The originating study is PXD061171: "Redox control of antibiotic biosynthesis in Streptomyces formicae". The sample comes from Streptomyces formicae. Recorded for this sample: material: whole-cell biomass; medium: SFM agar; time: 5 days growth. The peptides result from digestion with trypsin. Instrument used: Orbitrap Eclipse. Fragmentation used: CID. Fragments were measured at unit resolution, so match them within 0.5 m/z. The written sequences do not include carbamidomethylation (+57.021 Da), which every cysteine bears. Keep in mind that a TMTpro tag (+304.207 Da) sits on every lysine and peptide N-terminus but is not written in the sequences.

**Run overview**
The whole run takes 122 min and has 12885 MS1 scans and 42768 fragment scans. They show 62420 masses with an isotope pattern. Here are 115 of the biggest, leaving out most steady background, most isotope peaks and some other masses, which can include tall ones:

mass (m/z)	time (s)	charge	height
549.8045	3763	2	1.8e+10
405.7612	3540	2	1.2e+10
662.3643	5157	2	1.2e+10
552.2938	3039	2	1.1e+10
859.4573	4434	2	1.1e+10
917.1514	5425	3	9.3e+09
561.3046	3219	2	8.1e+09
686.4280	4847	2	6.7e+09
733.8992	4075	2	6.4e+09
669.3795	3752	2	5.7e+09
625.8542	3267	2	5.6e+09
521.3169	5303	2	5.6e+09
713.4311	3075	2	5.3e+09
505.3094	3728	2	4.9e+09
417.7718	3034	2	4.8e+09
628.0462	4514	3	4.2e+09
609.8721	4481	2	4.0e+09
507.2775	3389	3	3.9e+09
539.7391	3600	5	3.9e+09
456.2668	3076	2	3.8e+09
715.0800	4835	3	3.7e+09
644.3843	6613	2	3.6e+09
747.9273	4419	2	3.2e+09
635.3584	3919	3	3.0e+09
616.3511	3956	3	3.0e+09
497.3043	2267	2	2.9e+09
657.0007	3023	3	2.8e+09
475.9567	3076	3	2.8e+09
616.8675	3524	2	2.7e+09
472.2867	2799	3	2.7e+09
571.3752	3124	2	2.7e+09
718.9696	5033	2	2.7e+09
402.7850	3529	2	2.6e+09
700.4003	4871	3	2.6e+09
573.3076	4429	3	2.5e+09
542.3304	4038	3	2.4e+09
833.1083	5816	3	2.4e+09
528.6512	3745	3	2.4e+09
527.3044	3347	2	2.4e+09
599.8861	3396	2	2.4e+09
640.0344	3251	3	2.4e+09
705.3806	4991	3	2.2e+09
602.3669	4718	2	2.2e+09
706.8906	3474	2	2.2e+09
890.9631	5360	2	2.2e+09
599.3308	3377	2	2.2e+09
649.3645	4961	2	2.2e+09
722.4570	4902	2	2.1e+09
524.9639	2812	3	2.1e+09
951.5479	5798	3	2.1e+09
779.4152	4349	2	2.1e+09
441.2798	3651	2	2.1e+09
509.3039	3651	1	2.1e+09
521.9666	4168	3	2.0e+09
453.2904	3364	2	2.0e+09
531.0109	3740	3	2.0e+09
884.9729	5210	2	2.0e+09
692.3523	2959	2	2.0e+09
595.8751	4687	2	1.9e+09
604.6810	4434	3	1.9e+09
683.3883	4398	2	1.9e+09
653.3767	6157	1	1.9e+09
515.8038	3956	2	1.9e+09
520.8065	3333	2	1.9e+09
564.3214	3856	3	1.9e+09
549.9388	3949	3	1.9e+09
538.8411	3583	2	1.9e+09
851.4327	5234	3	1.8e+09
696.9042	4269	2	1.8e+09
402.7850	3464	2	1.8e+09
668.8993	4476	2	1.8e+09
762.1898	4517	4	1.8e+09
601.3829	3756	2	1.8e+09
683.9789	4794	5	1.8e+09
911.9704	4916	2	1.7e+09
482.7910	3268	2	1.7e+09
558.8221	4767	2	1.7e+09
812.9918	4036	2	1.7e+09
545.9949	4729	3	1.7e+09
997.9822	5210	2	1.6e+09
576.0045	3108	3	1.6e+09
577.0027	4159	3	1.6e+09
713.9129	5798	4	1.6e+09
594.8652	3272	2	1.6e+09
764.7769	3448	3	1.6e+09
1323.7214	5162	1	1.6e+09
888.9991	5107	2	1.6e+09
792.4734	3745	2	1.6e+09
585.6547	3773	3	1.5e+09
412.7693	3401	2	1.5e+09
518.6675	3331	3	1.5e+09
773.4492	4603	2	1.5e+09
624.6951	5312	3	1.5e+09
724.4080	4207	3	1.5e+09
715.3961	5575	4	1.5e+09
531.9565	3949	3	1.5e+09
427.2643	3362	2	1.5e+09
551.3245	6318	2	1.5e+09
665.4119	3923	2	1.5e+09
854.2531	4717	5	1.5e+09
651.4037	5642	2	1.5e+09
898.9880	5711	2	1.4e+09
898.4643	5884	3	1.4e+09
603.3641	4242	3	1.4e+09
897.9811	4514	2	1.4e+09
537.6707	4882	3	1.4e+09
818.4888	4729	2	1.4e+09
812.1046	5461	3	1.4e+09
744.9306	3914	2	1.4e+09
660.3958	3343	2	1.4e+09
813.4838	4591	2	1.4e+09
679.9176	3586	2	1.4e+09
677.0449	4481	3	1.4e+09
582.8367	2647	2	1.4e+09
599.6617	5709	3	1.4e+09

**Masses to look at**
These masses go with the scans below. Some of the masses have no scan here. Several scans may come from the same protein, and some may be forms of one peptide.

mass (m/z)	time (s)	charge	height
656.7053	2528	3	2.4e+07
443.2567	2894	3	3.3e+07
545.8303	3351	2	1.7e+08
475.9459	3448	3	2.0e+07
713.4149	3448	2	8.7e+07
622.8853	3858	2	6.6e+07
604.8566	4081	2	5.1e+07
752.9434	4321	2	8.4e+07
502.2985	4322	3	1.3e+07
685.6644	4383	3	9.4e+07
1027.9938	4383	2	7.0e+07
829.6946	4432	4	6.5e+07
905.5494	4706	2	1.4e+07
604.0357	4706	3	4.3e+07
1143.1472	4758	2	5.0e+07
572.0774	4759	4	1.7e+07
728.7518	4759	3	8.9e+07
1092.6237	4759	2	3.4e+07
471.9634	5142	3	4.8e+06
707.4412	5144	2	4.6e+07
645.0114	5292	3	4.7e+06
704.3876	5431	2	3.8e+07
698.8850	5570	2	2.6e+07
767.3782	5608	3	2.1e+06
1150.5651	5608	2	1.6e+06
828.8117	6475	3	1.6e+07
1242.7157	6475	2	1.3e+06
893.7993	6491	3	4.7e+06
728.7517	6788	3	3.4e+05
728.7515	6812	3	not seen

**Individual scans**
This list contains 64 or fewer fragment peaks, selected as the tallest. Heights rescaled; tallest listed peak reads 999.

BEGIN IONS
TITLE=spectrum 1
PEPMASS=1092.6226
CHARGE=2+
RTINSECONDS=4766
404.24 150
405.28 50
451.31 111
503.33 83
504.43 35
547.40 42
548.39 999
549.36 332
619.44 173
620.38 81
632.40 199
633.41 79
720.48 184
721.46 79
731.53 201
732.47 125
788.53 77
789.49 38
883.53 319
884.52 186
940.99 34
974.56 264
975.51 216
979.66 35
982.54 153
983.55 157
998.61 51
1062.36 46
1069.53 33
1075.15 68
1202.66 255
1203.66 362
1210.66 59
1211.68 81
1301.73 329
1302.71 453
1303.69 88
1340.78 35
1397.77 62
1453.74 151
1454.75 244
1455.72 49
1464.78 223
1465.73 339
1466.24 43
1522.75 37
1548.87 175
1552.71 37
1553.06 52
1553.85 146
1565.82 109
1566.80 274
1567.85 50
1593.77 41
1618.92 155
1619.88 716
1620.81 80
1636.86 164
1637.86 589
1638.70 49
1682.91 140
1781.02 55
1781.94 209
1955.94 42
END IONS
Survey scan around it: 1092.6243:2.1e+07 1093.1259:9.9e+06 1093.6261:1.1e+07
Annotation: y2 at 548.39; y2+i at 549.36; b10 at 1301.73; y5 at 883.53; b7 at 974.56; b9 at 1202.66; b11 at 1464.78; b4 at 731.53; b3 at 632.40; y5+i at 884.52; y4 at 720.48; y3 at 619.44; b13 at 1636.86; b13-H2O at 1618.92; y6 at 982.54; y11 at 1453.74; b1 at 404.24; b4+i at 732.47; y1 at 451.31; b12 at 1565.82; b2 at 503.33; y3+i at 620.38; b3+i at 633.41; y4+i at 721.46; b5 at 788.53; y8 at 1210.66; y14 at 1781.02; y12 at 1553.06; b1+i at 405.28; b5+i at 789.49; b2+i at 504.43; b8-H2O at 1069.53
Ranking: {"VVEVGGEIDVYTAPK": "99%"}
Protein: Anti-sigma factor antagonist (KY5_4360, A0A291QCS4)

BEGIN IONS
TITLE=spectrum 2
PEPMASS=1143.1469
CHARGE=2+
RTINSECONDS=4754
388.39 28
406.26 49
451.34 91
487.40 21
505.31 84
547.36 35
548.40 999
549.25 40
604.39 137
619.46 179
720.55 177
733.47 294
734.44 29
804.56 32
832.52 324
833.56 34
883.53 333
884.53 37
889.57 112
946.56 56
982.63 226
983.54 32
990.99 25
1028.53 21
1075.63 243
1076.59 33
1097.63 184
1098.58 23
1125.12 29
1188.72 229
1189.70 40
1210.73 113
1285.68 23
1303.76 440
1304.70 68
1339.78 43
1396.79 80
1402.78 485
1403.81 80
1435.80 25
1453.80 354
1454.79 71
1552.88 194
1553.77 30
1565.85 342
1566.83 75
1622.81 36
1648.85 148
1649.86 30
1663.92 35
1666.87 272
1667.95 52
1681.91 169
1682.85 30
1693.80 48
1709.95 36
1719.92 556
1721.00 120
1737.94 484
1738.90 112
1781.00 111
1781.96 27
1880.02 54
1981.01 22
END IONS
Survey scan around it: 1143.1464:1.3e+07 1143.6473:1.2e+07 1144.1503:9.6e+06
Against scan 1, the neutral mass is about 101.05 Da heavier. The two peak together, so the shorter may have broken off the longer in the ion source. Recurring here: scan 1's y3, y4, y5, y6, y8, y11, y12 and y14. Shifted by that mass: that scan's b1 to 505.31 (b2 here), b2 to 604.39 (b3 here), b3 to 733.47 (b4 here), b4 to 832.52 (b5 here), b5 to 889.57 (b6 here).
Annotation: y2 at 548.40; b14-H2O at 1719.92; b11 at 1402.78; b14 at 1737.94; b10 at 1303.76; y11 at 1453.80; b12 at 1565.85; y5 at 883.53; b5 at 832.52; b4 at 733.47; b13 at 1666.87; b8 at 1075.63; b9 at 1188.72; y6 at 982.63; y12 at 1552.88; y7 at 1097.63; y3 at 619.46; y4 at 720.55; y13 at 1681.91; b13-H2O at 1648.85; b3 at 604.39; b14-H2O+i at 1721.00; y8 at 1210.73; b6 at 889.57; b14+i at 1738.90; y14 at 1781.00; y1 at 451.34; b2 at 505.31; b11+i at 1403.81; y10 at 1396.79; b12+i at 1566.83; y11+i at 1454.79; b10+i at 1304.70; b7 at 946.56; y15 at 1880.02; b13+i at 1667.95; b1 at 406.26; y9 at 1339.78; y2+i at 549.25; b9+i at 1189.70; y5+i at 884.53; a14 at 1709.95; y13-H2O at 1663.92; b5+i at 833.56; b8+i at 1076.59; a5 at 804.56; y6+i at 983.54; y13+i at 1682.85; y12+i at 1553.77; b13-H2O+i at 1649.86; b4+i at 734.44; y14+i at 1781.96; y11-H2O at 1435.80; y7+i at 1098.58; b10-H2O at 1285.68; b2-H2O at 487.40
Ranking: {"TVVEVGGEIDVYTAPK": "99%"}
Protein: Anti-sigma factor antagonist (KY5_4360, A0A291QCS4)

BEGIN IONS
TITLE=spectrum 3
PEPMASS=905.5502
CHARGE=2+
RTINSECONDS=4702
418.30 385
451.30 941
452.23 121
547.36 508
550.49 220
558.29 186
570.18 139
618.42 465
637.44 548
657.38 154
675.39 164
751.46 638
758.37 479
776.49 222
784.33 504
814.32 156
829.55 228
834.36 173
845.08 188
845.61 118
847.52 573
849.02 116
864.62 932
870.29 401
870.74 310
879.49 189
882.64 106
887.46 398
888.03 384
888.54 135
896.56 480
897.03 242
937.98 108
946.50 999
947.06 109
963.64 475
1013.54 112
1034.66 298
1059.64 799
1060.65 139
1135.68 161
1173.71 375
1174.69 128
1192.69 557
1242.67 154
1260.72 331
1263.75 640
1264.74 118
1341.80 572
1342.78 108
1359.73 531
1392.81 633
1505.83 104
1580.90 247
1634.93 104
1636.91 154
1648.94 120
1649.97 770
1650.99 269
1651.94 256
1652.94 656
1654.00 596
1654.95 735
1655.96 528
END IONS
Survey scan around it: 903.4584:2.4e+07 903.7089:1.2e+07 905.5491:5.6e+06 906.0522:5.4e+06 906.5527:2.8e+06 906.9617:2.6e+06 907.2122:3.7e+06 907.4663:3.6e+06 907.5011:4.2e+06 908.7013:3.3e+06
Annotation: b7 at 946.50; y1 at 451.30; y5 at 864.62; b8 at 1059.64; y10 at 1263.75; y4 at 751.46; y11 at 1392.81; b6 at 847.52; b11-H2O at 1341.80; y9 at 1192.69; y3 at 637.44; b11 at 1359.73; b2 at 547.36; p-H2O(2+) at 896.56; b5-H2O at 758.37; y6 at 963.64; b3 at 618.42; b1 at 418.30; b9 at 1173.71; b10 at 1260.72; y7 at 1034.66; b6-H2O at 829.55; b5 at 776.49; y2 at 550.49; b4 at 675.39; y8 at 1135.68; b10-H2O at 1242.67; b4-H2O at 657.38; b8+i at 1060.65; y1+i at 452.23; y10+i at 1264.74
Ranking: {"LEAGTAVLNSVK": "99%"}
Protein: Elongation factor G (fusA, A0A291QDD4)

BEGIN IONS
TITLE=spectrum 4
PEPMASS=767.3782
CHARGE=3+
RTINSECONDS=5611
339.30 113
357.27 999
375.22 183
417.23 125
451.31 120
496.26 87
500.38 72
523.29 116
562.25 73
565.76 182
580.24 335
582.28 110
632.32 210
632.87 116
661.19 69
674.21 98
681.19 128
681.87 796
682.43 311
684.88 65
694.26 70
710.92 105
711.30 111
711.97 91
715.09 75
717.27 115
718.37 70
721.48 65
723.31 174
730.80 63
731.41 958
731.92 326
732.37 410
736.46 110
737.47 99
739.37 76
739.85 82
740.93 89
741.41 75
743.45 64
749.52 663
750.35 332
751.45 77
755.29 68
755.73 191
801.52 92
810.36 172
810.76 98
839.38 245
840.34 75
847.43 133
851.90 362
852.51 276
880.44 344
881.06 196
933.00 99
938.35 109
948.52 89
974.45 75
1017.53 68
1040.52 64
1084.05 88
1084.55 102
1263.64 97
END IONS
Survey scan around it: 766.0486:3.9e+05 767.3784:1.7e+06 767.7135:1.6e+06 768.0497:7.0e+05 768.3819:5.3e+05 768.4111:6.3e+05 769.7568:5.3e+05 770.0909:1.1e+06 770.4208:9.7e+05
Annotation: b11(2+) at 731.41; b10(2+) at 681.87; b14-H2O(2+) at 851.90; b15-H2O(2+) at 880.44; y6 at 580.24; y9 at 839.38; b13(2+) at 810.36; b5 at 847.43; y7 at 681.19; y5 at 523.29; y10 at 938.35; b16(2+) at 933.00; b9 at 1263.64; b13-H2O(2+) at 801.52; b6 at 948.52; b19(2+) at 1084.05; y9+i at 840.34; b17-H2O(2+) at 974.45; y6-H2O at 562.25; b7-H2O at 1017.53; b18(2+) at 1040.52
Ranking: {"EGGLWTSLDVVASTGSTNSD": "90%"}
Protein: biotin--[biotin carboxyl-carrier protein] ligase (KY5_5063, A0A291QEE3)

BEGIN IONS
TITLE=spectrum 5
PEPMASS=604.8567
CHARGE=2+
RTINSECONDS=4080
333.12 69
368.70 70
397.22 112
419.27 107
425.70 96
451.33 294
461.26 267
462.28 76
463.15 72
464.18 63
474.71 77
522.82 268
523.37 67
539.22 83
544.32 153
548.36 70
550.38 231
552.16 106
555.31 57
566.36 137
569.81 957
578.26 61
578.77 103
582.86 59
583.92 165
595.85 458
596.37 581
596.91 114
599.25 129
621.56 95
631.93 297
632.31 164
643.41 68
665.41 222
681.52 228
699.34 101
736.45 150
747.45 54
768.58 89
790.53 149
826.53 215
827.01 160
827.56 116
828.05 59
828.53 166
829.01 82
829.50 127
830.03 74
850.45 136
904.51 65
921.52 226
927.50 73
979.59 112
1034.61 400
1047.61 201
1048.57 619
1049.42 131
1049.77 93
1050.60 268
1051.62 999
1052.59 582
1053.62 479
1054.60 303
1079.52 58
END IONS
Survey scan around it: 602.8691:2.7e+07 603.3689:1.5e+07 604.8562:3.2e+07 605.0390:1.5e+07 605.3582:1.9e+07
Annotation: p-H2O(2+) at 595.85; b7 at 1034.61; b6 at 921.52; b3 at 665.41; y5 at 544.32; b4 at 736.45; y7 at 790.53; b2 at 566.36; b5 at 850.45; b1 at 419.27; b2-H2O at 548.36; y6 at 643.41; b6-NH3 at 904.51
Ranking: {"NFVANALR": "99%"}
Protein: Na(+)/H(+) antiporter NhaA (nhaA, A0A291QD21)

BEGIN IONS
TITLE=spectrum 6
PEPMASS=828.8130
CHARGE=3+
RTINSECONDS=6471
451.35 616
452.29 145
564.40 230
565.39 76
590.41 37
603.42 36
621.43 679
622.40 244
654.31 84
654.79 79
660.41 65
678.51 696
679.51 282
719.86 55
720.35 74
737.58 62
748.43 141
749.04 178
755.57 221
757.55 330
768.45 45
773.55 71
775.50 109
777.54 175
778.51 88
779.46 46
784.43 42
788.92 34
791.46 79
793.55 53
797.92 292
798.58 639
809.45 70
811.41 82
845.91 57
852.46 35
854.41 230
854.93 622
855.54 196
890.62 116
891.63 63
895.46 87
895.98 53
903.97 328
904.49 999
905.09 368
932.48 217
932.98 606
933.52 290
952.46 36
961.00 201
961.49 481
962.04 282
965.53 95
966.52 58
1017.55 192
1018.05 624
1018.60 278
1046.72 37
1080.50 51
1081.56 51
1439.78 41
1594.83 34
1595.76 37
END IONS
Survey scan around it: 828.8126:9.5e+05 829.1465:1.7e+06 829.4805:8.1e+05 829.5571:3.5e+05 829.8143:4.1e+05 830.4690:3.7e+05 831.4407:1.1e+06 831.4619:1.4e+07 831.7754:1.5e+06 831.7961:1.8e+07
Annotation: b15(2+) at 904.49; y4 at 678.51; y3 at 621.43; b18(2+) at 1018.05; b14(2+) at 854.93; y1 at 451.35; b16(2+) at 932.98; b17(2+) at 961.49; b13(2+) at 797.92; y4+i at 679.51; y3+i at 622.40; y2 at 564.40; y5 at 777.54; y1+i at 452.29; b12(2+) at 748.43; y6 at 890.62; b6 at 965.53; y5+i at 778.51; b15-H2O(2+) or b15-NH3(2+) at 895.46; b10-H2O(2+) at 654.31; y2+i at 565.39; y4-H2O at 660.41; y6+i at 891.63; b6+i at 966.52; b11(2+) at 719.86; b7 at 1080.50; b13+i at 1595.76; b3 at 590.41; y8 at 1046.72; y3-H2O at 603.42; b5 at 852.46; b13-H2O(2+) at 788.92; b13 at 1594.83
Ranking: {"EGVDFLDSTGLGVLVGGLK": "99%"}
Protein: Anti-sigma factor antagonist (KY5_4360, A0A291QCS4)

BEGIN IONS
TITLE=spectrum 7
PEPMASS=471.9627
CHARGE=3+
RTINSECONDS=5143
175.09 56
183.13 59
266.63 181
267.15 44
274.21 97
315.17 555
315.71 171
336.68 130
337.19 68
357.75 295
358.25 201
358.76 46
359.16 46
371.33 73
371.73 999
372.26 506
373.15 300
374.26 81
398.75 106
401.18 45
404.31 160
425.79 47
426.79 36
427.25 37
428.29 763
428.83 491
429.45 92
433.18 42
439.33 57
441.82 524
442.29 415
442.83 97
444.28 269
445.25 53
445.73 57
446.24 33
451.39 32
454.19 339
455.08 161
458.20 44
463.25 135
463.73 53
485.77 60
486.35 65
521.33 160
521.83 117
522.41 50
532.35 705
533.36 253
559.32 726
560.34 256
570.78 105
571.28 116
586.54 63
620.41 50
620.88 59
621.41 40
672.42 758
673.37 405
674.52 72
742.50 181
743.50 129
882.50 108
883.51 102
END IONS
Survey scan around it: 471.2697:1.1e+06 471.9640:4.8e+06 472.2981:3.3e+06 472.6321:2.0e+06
Annotation: b5(2+) at 428.29; y6 at 672.42; y5 at 559.32; b2 at 532.35; y8(2+) at 441.82; y6+i at 673.37; y4 at 444.28; y5+i at 560.34; b2+i at 533.36; b4 at 742.50; b1 at 404.31; b7(2+) at 521.33; y6(2+) at 336.68; b8(2+) at 571.28; y8 at 882.50; y2 at 274.21; b6(2+) at 485.77; y1 at 175.09; y4+i at 445.25; b9(2+) at 620.41; y4-NH3 at 427.25
Ranking: {"VQPLLDAVVR": "99%"}
Protein: Elongation factor G (fusA, A0A291QDD4)

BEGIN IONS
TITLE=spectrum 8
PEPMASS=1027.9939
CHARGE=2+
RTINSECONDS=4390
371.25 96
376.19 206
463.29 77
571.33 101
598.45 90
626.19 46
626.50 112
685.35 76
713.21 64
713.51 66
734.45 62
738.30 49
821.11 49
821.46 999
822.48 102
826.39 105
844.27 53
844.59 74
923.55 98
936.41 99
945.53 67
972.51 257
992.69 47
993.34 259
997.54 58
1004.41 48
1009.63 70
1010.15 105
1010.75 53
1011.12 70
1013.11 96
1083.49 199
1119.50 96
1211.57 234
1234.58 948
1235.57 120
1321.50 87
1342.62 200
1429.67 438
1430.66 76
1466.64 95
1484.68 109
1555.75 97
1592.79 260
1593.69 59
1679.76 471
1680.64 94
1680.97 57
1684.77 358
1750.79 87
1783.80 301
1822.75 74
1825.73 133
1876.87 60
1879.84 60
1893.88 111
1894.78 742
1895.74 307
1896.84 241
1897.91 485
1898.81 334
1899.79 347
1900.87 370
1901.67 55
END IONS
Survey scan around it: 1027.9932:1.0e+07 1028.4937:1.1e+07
Annotation: y7 at 821.46; b8 at 1234.58; y14 at 1679.76; y12 at 1429.67; b12 at 1684.77; b13 at 1783.80; y13 at 1592.79; b6 at 972.51; y10 at 1211.57; b1 at 376.19; y11 at 1342.62; y9 at 1083.49; b8+i at 1235.57; b3 at 626.50; b10 at 1484.68; b5-H2O at 826.39; y7+i at 822.48; y5 at 571.33; y8 at 936.41; b11 at 1555.75; b7 at 1119.50; y3 at 371.25; b10-H2O at 1466.64; y14+i at 1680.64; a3 at 598.45; b9 at 1321.50; b2 at 463.29; a4 at 685.35; y12+i at 1430.66; b5 at 844.59; b4 at 713.51; y6 at 734.45; y13+i at 1593.69
Ranking: {"ASYSMQFDSYAEVPR": "99%"}
Protein: Elongation factor G (fusA, A0A291QDD4)

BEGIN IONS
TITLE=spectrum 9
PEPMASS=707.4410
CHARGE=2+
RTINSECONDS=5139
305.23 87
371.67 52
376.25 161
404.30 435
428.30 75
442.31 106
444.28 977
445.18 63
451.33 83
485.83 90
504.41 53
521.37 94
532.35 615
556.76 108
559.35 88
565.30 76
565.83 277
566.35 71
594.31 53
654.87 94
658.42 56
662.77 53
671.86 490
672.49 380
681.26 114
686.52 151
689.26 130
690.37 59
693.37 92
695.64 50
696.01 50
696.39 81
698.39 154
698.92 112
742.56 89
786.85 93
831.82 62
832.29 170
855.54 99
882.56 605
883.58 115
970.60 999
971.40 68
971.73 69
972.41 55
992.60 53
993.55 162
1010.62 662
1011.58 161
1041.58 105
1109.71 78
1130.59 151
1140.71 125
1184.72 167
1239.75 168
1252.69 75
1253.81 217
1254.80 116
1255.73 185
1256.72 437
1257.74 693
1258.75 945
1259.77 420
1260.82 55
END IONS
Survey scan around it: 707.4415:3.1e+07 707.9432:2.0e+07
The same neutral mass as scan 7, in a different charge state and at about the same time. Recurring here: that scan's b1, b2, b4, y4, y5, y6 and y8.
Annotation: b6 at 970.60; y4 at 444.28; y9 at 1010.62; b2 at 532.35; y8 at 882.56; b1 at 404.30; y6 at 672.49; b9 at 1239.75; y9-NH3 at 993.55; a1 at 376.25; y9+i at 1011.58; p-H2O(2+) at 698.39; b8 at 1140.71; y8+i at 883.58; b7 at 1041.58; b5 at 855.54; b4 at 742.56; y5 at 559.35; b6+i at 971.40; y4+i at 445.18; y9-H2O at 992.60; a2 at 504.41
Ranking: {"VQPLLDAVVR": "99%"}
Protein: Elongation factor G (fusA, A0A291QDD4)

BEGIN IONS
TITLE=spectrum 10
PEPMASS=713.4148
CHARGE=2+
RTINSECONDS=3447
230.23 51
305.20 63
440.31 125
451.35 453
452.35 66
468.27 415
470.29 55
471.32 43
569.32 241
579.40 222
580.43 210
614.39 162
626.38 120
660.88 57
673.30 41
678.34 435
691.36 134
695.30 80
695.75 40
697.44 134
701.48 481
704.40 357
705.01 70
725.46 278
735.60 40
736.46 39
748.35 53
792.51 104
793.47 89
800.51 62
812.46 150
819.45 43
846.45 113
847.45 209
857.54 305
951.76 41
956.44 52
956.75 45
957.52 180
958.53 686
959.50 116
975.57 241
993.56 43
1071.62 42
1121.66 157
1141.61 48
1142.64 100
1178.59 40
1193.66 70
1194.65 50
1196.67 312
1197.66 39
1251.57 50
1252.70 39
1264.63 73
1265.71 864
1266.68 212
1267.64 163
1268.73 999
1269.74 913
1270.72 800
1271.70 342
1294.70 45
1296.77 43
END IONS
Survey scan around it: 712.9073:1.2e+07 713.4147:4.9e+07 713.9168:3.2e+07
Annotation: y6 at 958.53; y3 at 701.48; y1 at 451.35; b1 at 468.27; p-H2O(2+) at 704.40; y5 at 857.54; b4 at 725.46; b6 at 975.57; b2 at 569.32; b6-H2O at 957.52; y2 at 614.39; b5 at 812.46; a4 at 697.44; a1 at 440.31; b3 at 626.38; y6+i at 959.50; y1+i at 452.35; y4 at 800.51
Ranking: {"YTGVSYK": "99%"}
Protein: Elongation factor G (fusA, A0A291QDD4)

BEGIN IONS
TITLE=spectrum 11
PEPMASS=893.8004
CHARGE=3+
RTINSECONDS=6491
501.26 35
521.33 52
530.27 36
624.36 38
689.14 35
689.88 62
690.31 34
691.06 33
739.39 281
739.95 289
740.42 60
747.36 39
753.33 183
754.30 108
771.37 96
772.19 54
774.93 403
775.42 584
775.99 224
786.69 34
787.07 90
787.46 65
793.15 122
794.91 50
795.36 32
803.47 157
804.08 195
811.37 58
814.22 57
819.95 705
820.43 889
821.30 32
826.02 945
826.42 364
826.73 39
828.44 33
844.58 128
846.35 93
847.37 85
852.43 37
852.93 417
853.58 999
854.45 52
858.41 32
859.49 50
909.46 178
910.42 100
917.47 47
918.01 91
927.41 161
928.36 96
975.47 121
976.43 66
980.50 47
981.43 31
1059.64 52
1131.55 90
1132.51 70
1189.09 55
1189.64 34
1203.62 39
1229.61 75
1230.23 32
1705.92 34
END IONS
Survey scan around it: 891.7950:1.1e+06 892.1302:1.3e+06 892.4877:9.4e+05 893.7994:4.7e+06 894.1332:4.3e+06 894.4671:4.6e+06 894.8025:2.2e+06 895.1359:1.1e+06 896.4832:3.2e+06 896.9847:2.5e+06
Annotation: b13(2+) at 775.42; b15(2+) at 852.93; b12(2+) at 739.39; b14(2+) at 803.47; y8 at 975.47; y7 at 846.35; y10 at 1131.55; y10+i at 1132.51; y8+i at 976.43; b11(2+) at 689.88; b8 at 1059.64; b6 at 859.49; b16(2+) at 917.47; y7-H2O at 828.44
Ranking: {"VLDGAVTVFDGVAGVEPQSETVW": "90%"}
Protein: Elongation factor G (fusA, A0A291QDD4)

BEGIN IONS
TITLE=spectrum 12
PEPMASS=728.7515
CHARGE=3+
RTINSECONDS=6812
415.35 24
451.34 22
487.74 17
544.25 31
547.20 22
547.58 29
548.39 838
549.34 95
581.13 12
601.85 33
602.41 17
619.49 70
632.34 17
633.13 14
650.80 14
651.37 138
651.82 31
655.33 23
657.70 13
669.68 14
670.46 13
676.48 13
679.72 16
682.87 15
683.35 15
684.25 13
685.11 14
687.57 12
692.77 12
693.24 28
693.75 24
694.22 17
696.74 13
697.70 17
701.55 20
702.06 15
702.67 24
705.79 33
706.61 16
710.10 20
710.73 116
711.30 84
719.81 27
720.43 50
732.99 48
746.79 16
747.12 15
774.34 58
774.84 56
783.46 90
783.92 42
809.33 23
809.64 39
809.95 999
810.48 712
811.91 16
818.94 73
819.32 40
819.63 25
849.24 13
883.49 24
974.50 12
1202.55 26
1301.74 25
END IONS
The same neutral mass as scan 1, in a different charge state, but 34 min later. Recurring here: that scan's b9, b10, y1, y2, y3, y4 and y5.
Annotation: b13-H2O(2+) at 809.95; y2 at 548.39; b10(2+) at 651.37; b12(2+) at 783.46; b13(2+) at 818.94; y3 at 619.49; y4 at 720.43; b11(2+) at 732.99; b9(2+) at 601.85; b8(2+) at 544.25; b9 at 1202.55; b10 at 1301.74; y5 at 883.49; y1 at 451.34
Ranking: {"VVEVGGEIDVYTAPK": "99%"}
Protein: Anti-sigma factor antagonist (KY5_4360, A0A291QCS4)

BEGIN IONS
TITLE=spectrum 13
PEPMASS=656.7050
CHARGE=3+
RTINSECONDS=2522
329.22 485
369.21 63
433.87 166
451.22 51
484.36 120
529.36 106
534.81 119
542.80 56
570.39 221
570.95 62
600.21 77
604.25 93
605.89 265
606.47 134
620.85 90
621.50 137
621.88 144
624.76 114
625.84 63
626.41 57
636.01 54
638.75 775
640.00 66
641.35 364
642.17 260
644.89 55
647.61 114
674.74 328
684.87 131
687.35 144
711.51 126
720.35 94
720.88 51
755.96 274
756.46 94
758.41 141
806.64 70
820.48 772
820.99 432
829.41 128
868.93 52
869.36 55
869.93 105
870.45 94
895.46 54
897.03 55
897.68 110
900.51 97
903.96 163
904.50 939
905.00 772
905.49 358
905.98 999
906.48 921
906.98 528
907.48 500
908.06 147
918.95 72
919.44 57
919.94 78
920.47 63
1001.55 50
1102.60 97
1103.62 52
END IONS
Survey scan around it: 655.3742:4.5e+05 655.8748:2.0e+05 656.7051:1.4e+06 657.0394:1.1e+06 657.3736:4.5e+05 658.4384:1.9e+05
Annotation: b11(2+) at 820.48; y3 at 329.22; b7(2+) at 641.35; b10(2+) at 755.96; b6(2+) at 605.89; b5(2+) at 570.39; b2(2+) at 433.87; y7 at 687.35; y8 at 758.41; b8(2+) at 684.87; y9 at 829.41; b9-H2O(2+) at 711.51; b3(2+) at 484.36; b4(2+) at 534.81; b13(2+) at 897.68; y5 at 529.36; y12 at 1102.60; y10 at 900.51; b9(2+) at 720.35; y6 at 600.21; b1(2+) at 369.21; y12-H2O(2+) at 542.80; y12+i at 1103.62; b12(2+) at 868.93; y11 at 1001.55
Ranking: {"KETTAAASAAEPGR": "99%"}
Protein: Transmembrane protein (KY5_2183, A0A291Q645)

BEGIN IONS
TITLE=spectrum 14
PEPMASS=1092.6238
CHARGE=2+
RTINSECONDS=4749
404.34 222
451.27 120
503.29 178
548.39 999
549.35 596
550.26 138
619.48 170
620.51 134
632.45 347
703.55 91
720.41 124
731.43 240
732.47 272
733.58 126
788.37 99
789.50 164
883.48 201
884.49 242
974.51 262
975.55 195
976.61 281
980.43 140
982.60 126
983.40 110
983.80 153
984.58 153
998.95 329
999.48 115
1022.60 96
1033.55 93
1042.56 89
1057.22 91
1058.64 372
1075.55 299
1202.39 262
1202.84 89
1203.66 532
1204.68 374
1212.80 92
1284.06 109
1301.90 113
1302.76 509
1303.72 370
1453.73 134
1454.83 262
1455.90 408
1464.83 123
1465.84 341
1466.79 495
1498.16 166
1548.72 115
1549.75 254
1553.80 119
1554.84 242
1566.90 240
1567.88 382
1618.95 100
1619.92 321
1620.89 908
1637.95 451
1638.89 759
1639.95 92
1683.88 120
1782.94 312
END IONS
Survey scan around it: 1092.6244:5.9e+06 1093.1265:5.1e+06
Same neutral mass as scan 12, in a different charge state, but 34 min earlier. Shared peaks include that scan's b9, b10, y1, y2, y3, y4 and y5.
Annotation: y2 at 548.39; b3 at 632.45; b7 at 974.51; b4 at 731.43; b1 at 404.34; y5 at 883.48; b7+i at 975.55; b2 at 503.29; y3 at 619.48; y11 at 1453.73; y6 at 982.60; y4 at 720.41; b11 at 1464.83; y1 at 451.27; b10 at 1301.90; b13-H2O at 1618.95; b5 at 788.37; a4 or y4-NH3 at 703.55; b9 at 1202.84
Ranking: {"VVEVGGEIDVYTAPK": "99%"}
Protein: Anti-sigma factor antagonist (KY5_4360, A0A291QCS4)

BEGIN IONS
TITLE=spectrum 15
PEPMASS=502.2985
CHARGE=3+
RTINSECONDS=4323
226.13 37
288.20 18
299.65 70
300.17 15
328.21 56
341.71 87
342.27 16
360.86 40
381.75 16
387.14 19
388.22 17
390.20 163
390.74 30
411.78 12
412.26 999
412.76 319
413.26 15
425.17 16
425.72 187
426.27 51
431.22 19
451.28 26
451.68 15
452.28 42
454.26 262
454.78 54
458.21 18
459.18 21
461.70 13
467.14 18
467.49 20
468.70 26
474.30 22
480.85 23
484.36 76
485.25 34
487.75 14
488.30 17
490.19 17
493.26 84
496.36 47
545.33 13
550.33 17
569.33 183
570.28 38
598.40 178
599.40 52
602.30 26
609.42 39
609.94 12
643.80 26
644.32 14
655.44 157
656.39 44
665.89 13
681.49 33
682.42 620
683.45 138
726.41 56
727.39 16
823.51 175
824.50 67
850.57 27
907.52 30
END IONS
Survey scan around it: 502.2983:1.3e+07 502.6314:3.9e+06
Annotation: y8(2+) at 412.26; b3 at 682.42; b6(2+) at 454.26; b5(2+) at 425.72; b2 at 569.33; y5 at 598.40; y8 at 823.51; b4(2+) at 390.20; y6 at 655.44; b3+i at 683.45; b3(2+) at 341.71; y4-NH3 at 484.36; y5(2+) at 299.65; y8+i at 824.50; y7 at 726.41; y6(2+) at 328.21; y5+i at 599.40; y6+i at 656.39; b9(2+) at 609.42; b2+i at 570.28; b6 at 907.52; b5 at 850.57; y9(2+) at 468.70; y7+i at 727.39
Ranking: {"TYLPAGPNVLR": "99%"}
Protein: Uracil-DNA glycosylase (ung, A0A291Q3C2)

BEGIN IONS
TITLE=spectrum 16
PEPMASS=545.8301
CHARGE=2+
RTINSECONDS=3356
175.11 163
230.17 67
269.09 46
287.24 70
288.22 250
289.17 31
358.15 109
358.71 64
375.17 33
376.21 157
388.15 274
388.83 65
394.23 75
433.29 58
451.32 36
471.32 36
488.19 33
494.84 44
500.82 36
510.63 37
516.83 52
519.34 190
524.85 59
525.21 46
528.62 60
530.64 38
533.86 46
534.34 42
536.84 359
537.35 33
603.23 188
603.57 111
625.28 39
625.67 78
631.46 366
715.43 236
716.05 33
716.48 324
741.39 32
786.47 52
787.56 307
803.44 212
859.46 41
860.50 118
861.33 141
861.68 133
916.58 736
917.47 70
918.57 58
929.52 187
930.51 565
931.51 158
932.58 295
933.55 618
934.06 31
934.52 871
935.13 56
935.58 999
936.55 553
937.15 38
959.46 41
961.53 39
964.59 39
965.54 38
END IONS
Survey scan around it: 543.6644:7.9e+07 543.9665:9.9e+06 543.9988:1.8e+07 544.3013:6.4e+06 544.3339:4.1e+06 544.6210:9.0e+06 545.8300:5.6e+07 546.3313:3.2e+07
Annotation: b7 at 916.58; p-H2O(2+) at 536.84; b5 at 716.48; b6 at 787.56; y7 at 715.43; y1 at 175.11; b1 at 376.21; y3-NH3 or y7(2+) at 358.15; y2-NH3 at 287.24; b7+i at 917.47; b2 at 433.29; y4-NH3 at 471.32; y3 at 375.17
Ranking: {"AGGILAER": "95%"}
Protein: biotin--[biotin carboxyl-carrier protein] ligase (KY5_5063, A0A291QEE3)

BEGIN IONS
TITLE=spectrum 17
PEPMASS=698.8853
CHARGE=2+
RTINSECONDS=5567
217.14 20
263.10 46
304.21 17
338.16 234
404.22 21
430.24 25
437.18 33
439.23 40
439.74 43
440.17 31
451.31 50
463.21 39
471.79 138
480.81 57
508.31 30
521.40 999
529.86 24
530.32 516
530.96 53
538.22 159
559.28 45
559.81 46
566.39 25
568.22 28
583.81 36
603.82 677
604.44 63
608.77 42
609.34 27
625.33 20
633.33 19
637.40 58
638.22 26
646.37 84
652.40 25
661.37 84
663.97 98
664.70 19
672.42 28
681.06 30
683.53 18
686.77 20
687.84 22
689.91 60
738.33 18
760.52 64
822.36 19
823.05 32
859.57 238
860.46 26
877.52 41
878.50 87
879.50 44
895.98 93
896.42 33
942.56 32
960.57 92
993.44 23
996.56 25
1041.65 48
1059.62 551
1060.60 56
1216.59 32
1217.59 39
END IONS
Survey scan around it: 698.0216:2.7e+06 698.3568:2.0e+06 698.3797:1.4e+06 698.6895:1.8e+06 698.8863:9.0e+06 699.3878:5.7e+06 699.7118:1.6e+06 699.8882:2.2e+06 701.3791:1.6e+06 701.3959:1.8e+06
Annotation: b8 at 1059.62; b6 at 859.57; y3 at 338.16; y5 at 538.22; b7 at 960.57; a4 at 661.37; b5 at 760.52; a3 at 604.44; p-H2O(2+) at 689.91; y6 at 637.40; b8+i at 1060.60; b8-H2O at 1041.65; y4 at 437.18; b7-H2O at 942.56; b6+i at 860.46; y6+i at 638.22; y10 at 993.44; b1 at 404.22
Ranking: {"VLDGAVTVFDG": "99%"}
Protein: Elongation factor G (fusA, A0A291QDD4)

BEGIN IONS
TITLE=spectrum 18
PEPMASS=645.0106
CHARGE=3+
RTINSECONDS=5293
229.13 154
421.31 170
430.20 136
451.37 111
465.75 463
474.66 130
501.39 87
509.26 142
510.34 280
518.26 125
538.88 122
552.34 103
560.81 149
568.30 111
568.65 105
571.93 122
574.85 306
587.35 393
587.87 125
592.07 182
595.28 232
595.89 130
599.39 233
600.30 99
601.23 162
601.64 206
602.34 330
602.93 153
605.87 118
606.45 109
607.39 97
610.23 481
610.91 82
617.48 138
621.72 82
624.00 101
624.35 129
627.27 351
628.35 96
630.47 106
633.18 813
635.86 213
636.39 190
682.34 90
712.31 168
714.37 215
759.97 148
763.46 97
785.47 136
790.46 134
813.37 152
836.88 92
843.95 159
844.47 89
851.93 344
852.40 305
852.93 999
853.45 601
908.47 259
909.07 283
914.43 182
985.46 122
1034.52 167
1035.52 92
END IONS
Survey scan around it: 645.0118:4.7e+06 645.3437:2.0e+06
Annotation: b13(2+) at 852.93; b7-H2O(2+) at 465.75; b10-H2O(2+) at 602.34; b8(2+) at 510.34; y7 at 914.43; y5 at 712.31; y2 at 229.13; y6 at 813.37; b9(2+) at 560.81; b12(2+) at 759.97; b5 at 790.46; y8 at 985.46; y4 at 552.34
Ranking: {"GITITSAATTCHWPL": "90%"}
Protein: Elongation factor G (fusA, A0A291QDD4)

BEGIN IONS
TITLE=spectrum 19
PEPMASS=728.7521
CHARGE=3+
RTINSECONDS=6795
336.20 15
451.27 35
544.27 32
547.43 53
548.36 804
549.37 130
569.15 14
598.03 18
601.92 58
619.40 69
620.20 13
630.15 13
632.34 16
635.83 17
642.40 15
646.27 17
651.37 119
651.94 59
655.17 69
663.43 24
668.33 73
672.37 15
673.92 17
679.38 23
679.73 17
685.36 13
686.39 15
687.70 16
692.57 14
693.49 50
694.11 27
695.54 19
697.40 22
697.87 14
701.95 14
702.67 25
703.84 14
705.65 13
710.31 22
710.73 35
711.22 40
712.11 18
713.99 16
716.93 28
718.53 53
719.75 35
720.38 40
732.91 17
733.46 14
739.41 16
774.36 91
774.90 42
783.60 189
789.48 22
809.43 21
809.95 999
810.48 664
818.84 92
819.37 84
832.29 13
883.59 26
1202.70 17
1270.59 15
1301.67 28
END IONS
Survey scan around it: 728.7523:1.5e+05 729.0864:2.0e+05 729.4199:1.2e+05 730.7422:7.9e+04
Same neutral mass as scan 14, at another charge, but 34 min later. Recurring here: that scan's b10, y1, y2, y3, y4 and y5.
Annotation: b13-H2O(2+) at 809.95; y2 at 548.36; b12(2+) at 783.60; b10(2+) at 651.37; b13(2+) at 818.84; b12-H2O(2+) at 774.36; y3 at 619.40; b9(2+) at 601.92; y11-H2O(2+) at 718.53; y4 at 720.38; y1 at 451.27; b8(2+) at 544.27; b10 at 1301.67; y5 at 883.59; y3+i at 620.20
Ranking: {"VVEVGGEIDVYTAPK": "99%"}
Protein: Anti-sigma factor antagonist (KY5_4360, A0A291QCS4)

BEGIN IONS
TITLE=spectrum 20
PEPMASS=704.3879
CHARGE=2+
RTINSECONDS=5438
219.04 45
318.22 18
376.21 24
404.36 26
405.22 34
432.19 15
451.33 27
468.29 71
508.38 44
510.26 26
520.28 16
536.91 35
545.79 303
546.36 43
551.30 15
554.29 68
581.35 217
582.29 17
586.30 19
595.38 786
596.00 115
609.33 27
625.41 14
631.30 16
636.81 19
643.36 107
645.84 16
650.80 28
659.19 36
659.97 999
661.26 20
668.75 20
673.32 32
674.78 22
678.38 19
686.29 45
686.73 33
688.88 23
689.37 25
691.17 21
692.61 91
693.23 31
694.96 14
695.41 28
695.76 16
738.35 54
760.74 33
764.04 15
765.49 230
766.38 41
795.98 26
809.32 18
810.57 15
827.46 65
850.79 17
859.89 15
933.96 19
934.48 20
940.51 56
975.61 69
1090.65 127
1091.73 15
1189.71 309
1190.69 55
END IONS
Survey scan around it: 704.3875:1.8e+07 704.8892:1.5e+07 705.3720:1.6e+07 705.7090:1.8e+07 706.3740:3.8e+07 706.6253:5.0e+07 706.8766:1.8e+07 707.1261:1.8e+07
Annotation: b8 at 1189.71; b4 at 765.49; b2 at 581.35; b7 at 1090.65; y6 at 643.36; b1 at 468.29; b6 at 975.61; y8 at 827.46; y9 at 940.51; b8+i at 1190.69; y2 at 219.04; y5 at 546.36; b4+i at 766.38; p-H2O(2+) at 695.41; y3 at 318.22; b2+i at 582.29; b7+i at 1091.73
Ranking: {"YLPSPLDVEA": "99%"}
Protein: Elongation factor G (fusA, A0A291QDD4)

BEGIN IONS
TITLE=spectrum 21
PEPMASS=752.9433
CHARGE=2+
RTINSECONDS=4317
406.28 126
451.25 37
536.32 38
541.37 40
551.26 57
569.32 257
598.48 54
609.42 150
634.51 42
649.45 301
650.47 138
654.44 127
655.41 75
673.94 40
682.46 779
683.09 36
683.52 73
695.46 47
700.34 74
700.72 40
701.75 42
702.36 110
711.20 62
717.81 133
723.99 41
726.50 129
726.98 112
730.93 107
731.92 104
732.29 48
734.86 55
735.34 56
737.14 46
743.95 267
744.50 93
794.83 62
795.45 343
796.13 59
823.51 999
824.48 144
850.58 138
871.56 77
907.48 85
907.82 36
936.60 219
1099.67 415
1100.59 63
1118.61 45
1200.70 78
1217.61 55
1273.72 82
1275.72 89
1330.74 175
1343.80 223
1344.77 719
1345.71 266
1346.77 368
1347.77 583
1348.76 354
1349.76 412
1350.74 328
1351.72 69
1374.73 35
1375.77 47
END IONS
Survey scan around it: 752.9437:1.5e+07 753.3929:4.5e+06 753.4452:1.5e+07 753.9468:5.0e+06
Same neutral mass as scan 15, at another charge and at about the same time. The peaks in common include that scan's b2, b3, b5, b6, y5, y7 and y8.
Annotation: y8 at 823.51; b3 at 682.46; y10 at 1099.67; p-H2O(2+) at 743.95; b2 at 569.32; y9 at 936.60; b10 at 1330.74; y8+i at 824.48; b5 at 850.58; y7 at 726.50; a3 at 654.44; b1 at 406.28; b6 at 907.48; b9-NH3 at 1200.70; b2-H2O at 551.26; b9 at 1217.61; y5 at 598.48; b8 at 1118.61; a2 at 541.37
Ranking: {"TYLPAGPNVLR": "99%"}
Protein: Uracil-DNA glycosylase (ung, A0A291Q3C2)

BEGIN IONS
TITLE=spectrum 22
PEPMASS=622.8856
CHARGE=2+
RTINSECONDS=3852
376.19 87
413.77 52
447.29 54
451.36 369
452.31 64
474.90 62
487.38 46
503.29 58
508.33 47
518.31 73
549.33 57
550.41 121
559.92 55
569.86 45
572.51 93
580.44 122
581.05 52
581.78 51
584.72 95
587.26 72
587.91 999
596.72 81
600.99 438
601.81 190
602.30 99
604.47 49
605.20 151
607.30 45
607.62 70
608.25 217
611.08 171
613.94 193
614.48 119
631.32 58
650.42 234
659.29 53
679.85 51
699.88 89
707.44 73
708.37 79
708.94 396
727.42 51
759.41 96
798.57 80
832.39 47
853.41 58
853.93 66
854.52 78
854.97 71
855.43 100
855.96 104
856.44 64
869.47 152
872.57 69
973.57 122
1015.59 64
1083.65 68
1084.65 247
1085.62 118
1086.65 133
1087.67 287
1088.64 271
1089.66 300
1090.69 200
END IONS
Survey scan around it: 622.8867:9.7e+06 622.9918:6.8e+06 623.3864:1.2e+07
Annotation: p-H2O(2+) at 613.94; y9 at 869.47; b8 at 973.57; b6 at 759.41; b1 at 376.19; y8 at 798.57; b7-H2O at 854.52; b3 at 518.31; b7 at 872.57; b4 at 631.32; b2 at 447.29; y7 at 727.42
Ranking: {"AAALGAITPR": "90%"}
Protein: Exoenzymes regulatory protein AepA in lipid-linked oligosaccharide synthesis cluster (KY5_1166c, A0A291Q3Y6)

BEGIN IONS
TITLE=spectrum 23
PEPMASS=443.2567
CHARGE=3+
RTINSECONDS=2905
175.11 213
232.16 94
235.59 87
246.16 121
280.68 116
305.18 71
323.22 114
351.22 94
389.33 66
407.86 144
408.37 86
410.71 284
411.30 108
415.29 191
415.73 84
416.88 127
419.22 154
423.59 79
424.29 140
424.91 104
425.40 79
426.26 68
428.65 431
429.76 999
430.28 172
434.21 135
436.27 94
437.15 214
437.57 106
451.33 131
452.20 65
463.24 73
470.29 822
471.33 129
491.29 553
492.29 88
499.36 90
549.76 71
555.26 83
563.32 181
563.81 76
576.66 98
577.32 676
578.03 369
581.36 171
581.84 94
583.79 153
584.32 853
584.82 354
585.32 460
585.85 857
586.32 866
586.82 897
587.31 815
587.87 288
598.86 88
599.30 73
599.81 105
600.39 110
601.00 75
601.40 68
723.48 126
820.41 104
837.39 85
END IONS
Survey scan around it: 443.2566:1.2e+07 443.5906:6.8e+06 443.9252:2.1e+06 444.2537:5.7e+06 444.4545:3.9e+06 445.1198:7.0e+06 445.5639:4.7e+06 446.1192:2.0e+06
Annotation: b5(2+) at 429.76; y4 at 470.29; b8(2+) at 577.32; b1 at 491.29; y1 at 175.11; y8(2+) at 419.22; y4+i at 471.33; p-H2O(3+) at 437.57; b1+i at 492.29; y4(2+) at 235.59; y8 at 837.39; a1 at 463.24
Ranking: {"WPGGRPPTR": "98%"}
Protein: Exoenzymes regulatory protein AepA in lipid-linked oligosaccharide synthesis cluster (KY5_1166c, A0A291Q3Y6)

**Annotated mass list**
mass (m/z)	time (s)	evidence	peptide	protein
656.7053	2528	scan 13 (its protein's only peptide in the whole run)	KETTAAASAAEPGR	Transmembrane protein (A0A291Q645) (rests on one peptide)
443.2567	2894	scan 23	WPGGRPPTR	Exoenzymes regulatory protein AepA in lipid-linked oligosaccharide synthesis cluster (A0A291Q3Y6)
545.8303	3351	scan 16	AGGILAER	biotin--[biotin carboxyl-carrier protein] ligase (A0A291QEE3)
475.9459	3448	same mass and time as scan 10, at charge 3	YTGVSYK	fusA
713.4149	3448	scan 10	YTGVSYK	fusA
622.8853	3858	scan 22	AAALGAITPR	Exoenzymes regulatory protein AepA in lipid-linked oligosaccharide synthesis cluster (A0A291Q3Y6)
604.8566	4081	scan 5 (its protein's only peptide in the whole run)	NFVANALR	nhaA (rests on one peptide)
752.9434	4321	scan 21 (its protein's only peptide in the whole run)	TYLPAGPNVLR	ung (rests on one peptide)
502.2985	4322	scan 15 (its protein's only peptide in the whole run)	TYLPAGPNVLR	ung (rests on one peptide)
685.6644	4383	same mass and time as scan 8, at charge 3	ASYSMQFDSYAEVPR	fusA
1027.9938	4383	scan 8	ASYSMQFDSYAEVPR	fusA
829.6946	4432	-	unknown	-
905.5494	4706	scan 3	LEAGTAVLNSVK	fusA
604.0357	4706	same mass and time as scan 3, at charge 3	LEAGTAVLNSVK	fusA
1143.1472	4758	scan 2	TVVEVGGEIDVYTAPK	Anti-sigma factor antagonist (A0A291QCS4)
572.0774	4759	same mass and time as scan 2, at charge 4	TVVEVGGEIDVYTAPK	Anti-sigma factor antagonist (A0A291QCS4)
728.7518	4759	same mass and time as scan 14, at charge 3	VVEVGGEIDVYTAPK	Anti-sigma factor antagonist (A0A291QCS4)
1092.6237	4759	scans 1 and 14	VVEVGGEIDVYTAPK	Anti-sigma factor antagonist (A0A291QCS4)
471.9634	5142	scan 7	VQPLLDAVVR	fusA
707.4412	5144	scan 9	VQPLLDAVVR	fusA
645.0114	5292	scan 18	GITITSAATTCHWPL	fusA
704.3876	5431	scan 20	YLPSPLDVEA	fusA
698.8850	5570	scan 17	VLDGAVTVFDG	fusA
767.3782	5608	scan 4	EGGLWTSLDVVASTGSTNSD	biotin--[biotin carboxyl-carrier protein] ligase (A0A291QEE3)
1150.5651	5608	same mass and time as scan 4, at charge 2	EGGLWTSLDVVASTGSTNSD	biotin--[biotin carboxyl-carrier protein] ligase (A0A291QEE3)
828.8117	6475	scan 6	EGVDFLDSTGLGVLVGGLK	Anti-sigma factor antagonist (A0A291QCS4)
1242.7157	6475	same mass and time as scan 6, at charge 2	EGVDFLDSTGLGVLVGGLK	Anti-sigma factor antagonist (A0A291QCS4)
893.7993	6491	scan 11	VLDGAVTVFDGVAGVEPQSETVW	fusA
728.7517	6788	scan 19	VVEVGGEIDVYTAPK	Anti-sigma factor antagonist (A0A291QCS4)
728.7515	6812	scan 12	VVEVGGEIDVYTAPK	Anti-sigma factor antagonist (A0A291QCS4)

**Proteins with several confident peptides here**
- Scans 1, 2, 6, 12, 14 and 19: 3 peptides of Anti-sigma factor antagonist (KY5_4360, A0A291QCS4). These scans cover residues 14-29 and 50-68 of its 113 residues.
- Scans 3, 7, 8, 9, 10, 11, 17, 18 and 20: 8 peptides of Elongation factor G (fusA, A0A291QDD4). These scans cover residues 34-40, 61-75, 103-125, 280-299, 348-359 and 681-695 of its 708 residues.
- Scans 4 and 16: 2 peptides of biotin--[biotin carboxyl-carrier protein] ligase (KY5_5063, A0A291QEE3). These scans cover residues 31-50 and 146-153 of its 289 residues.
- Scans 22 and 23: 2 peptides of Exoenzymes regulatory protein AepA in lipid-linked oligosaccharide synthesis cluster (KY5_1166c, A0A291Q3Y6). These scans cover residues 134-142 and 199-208 of its 553 residues.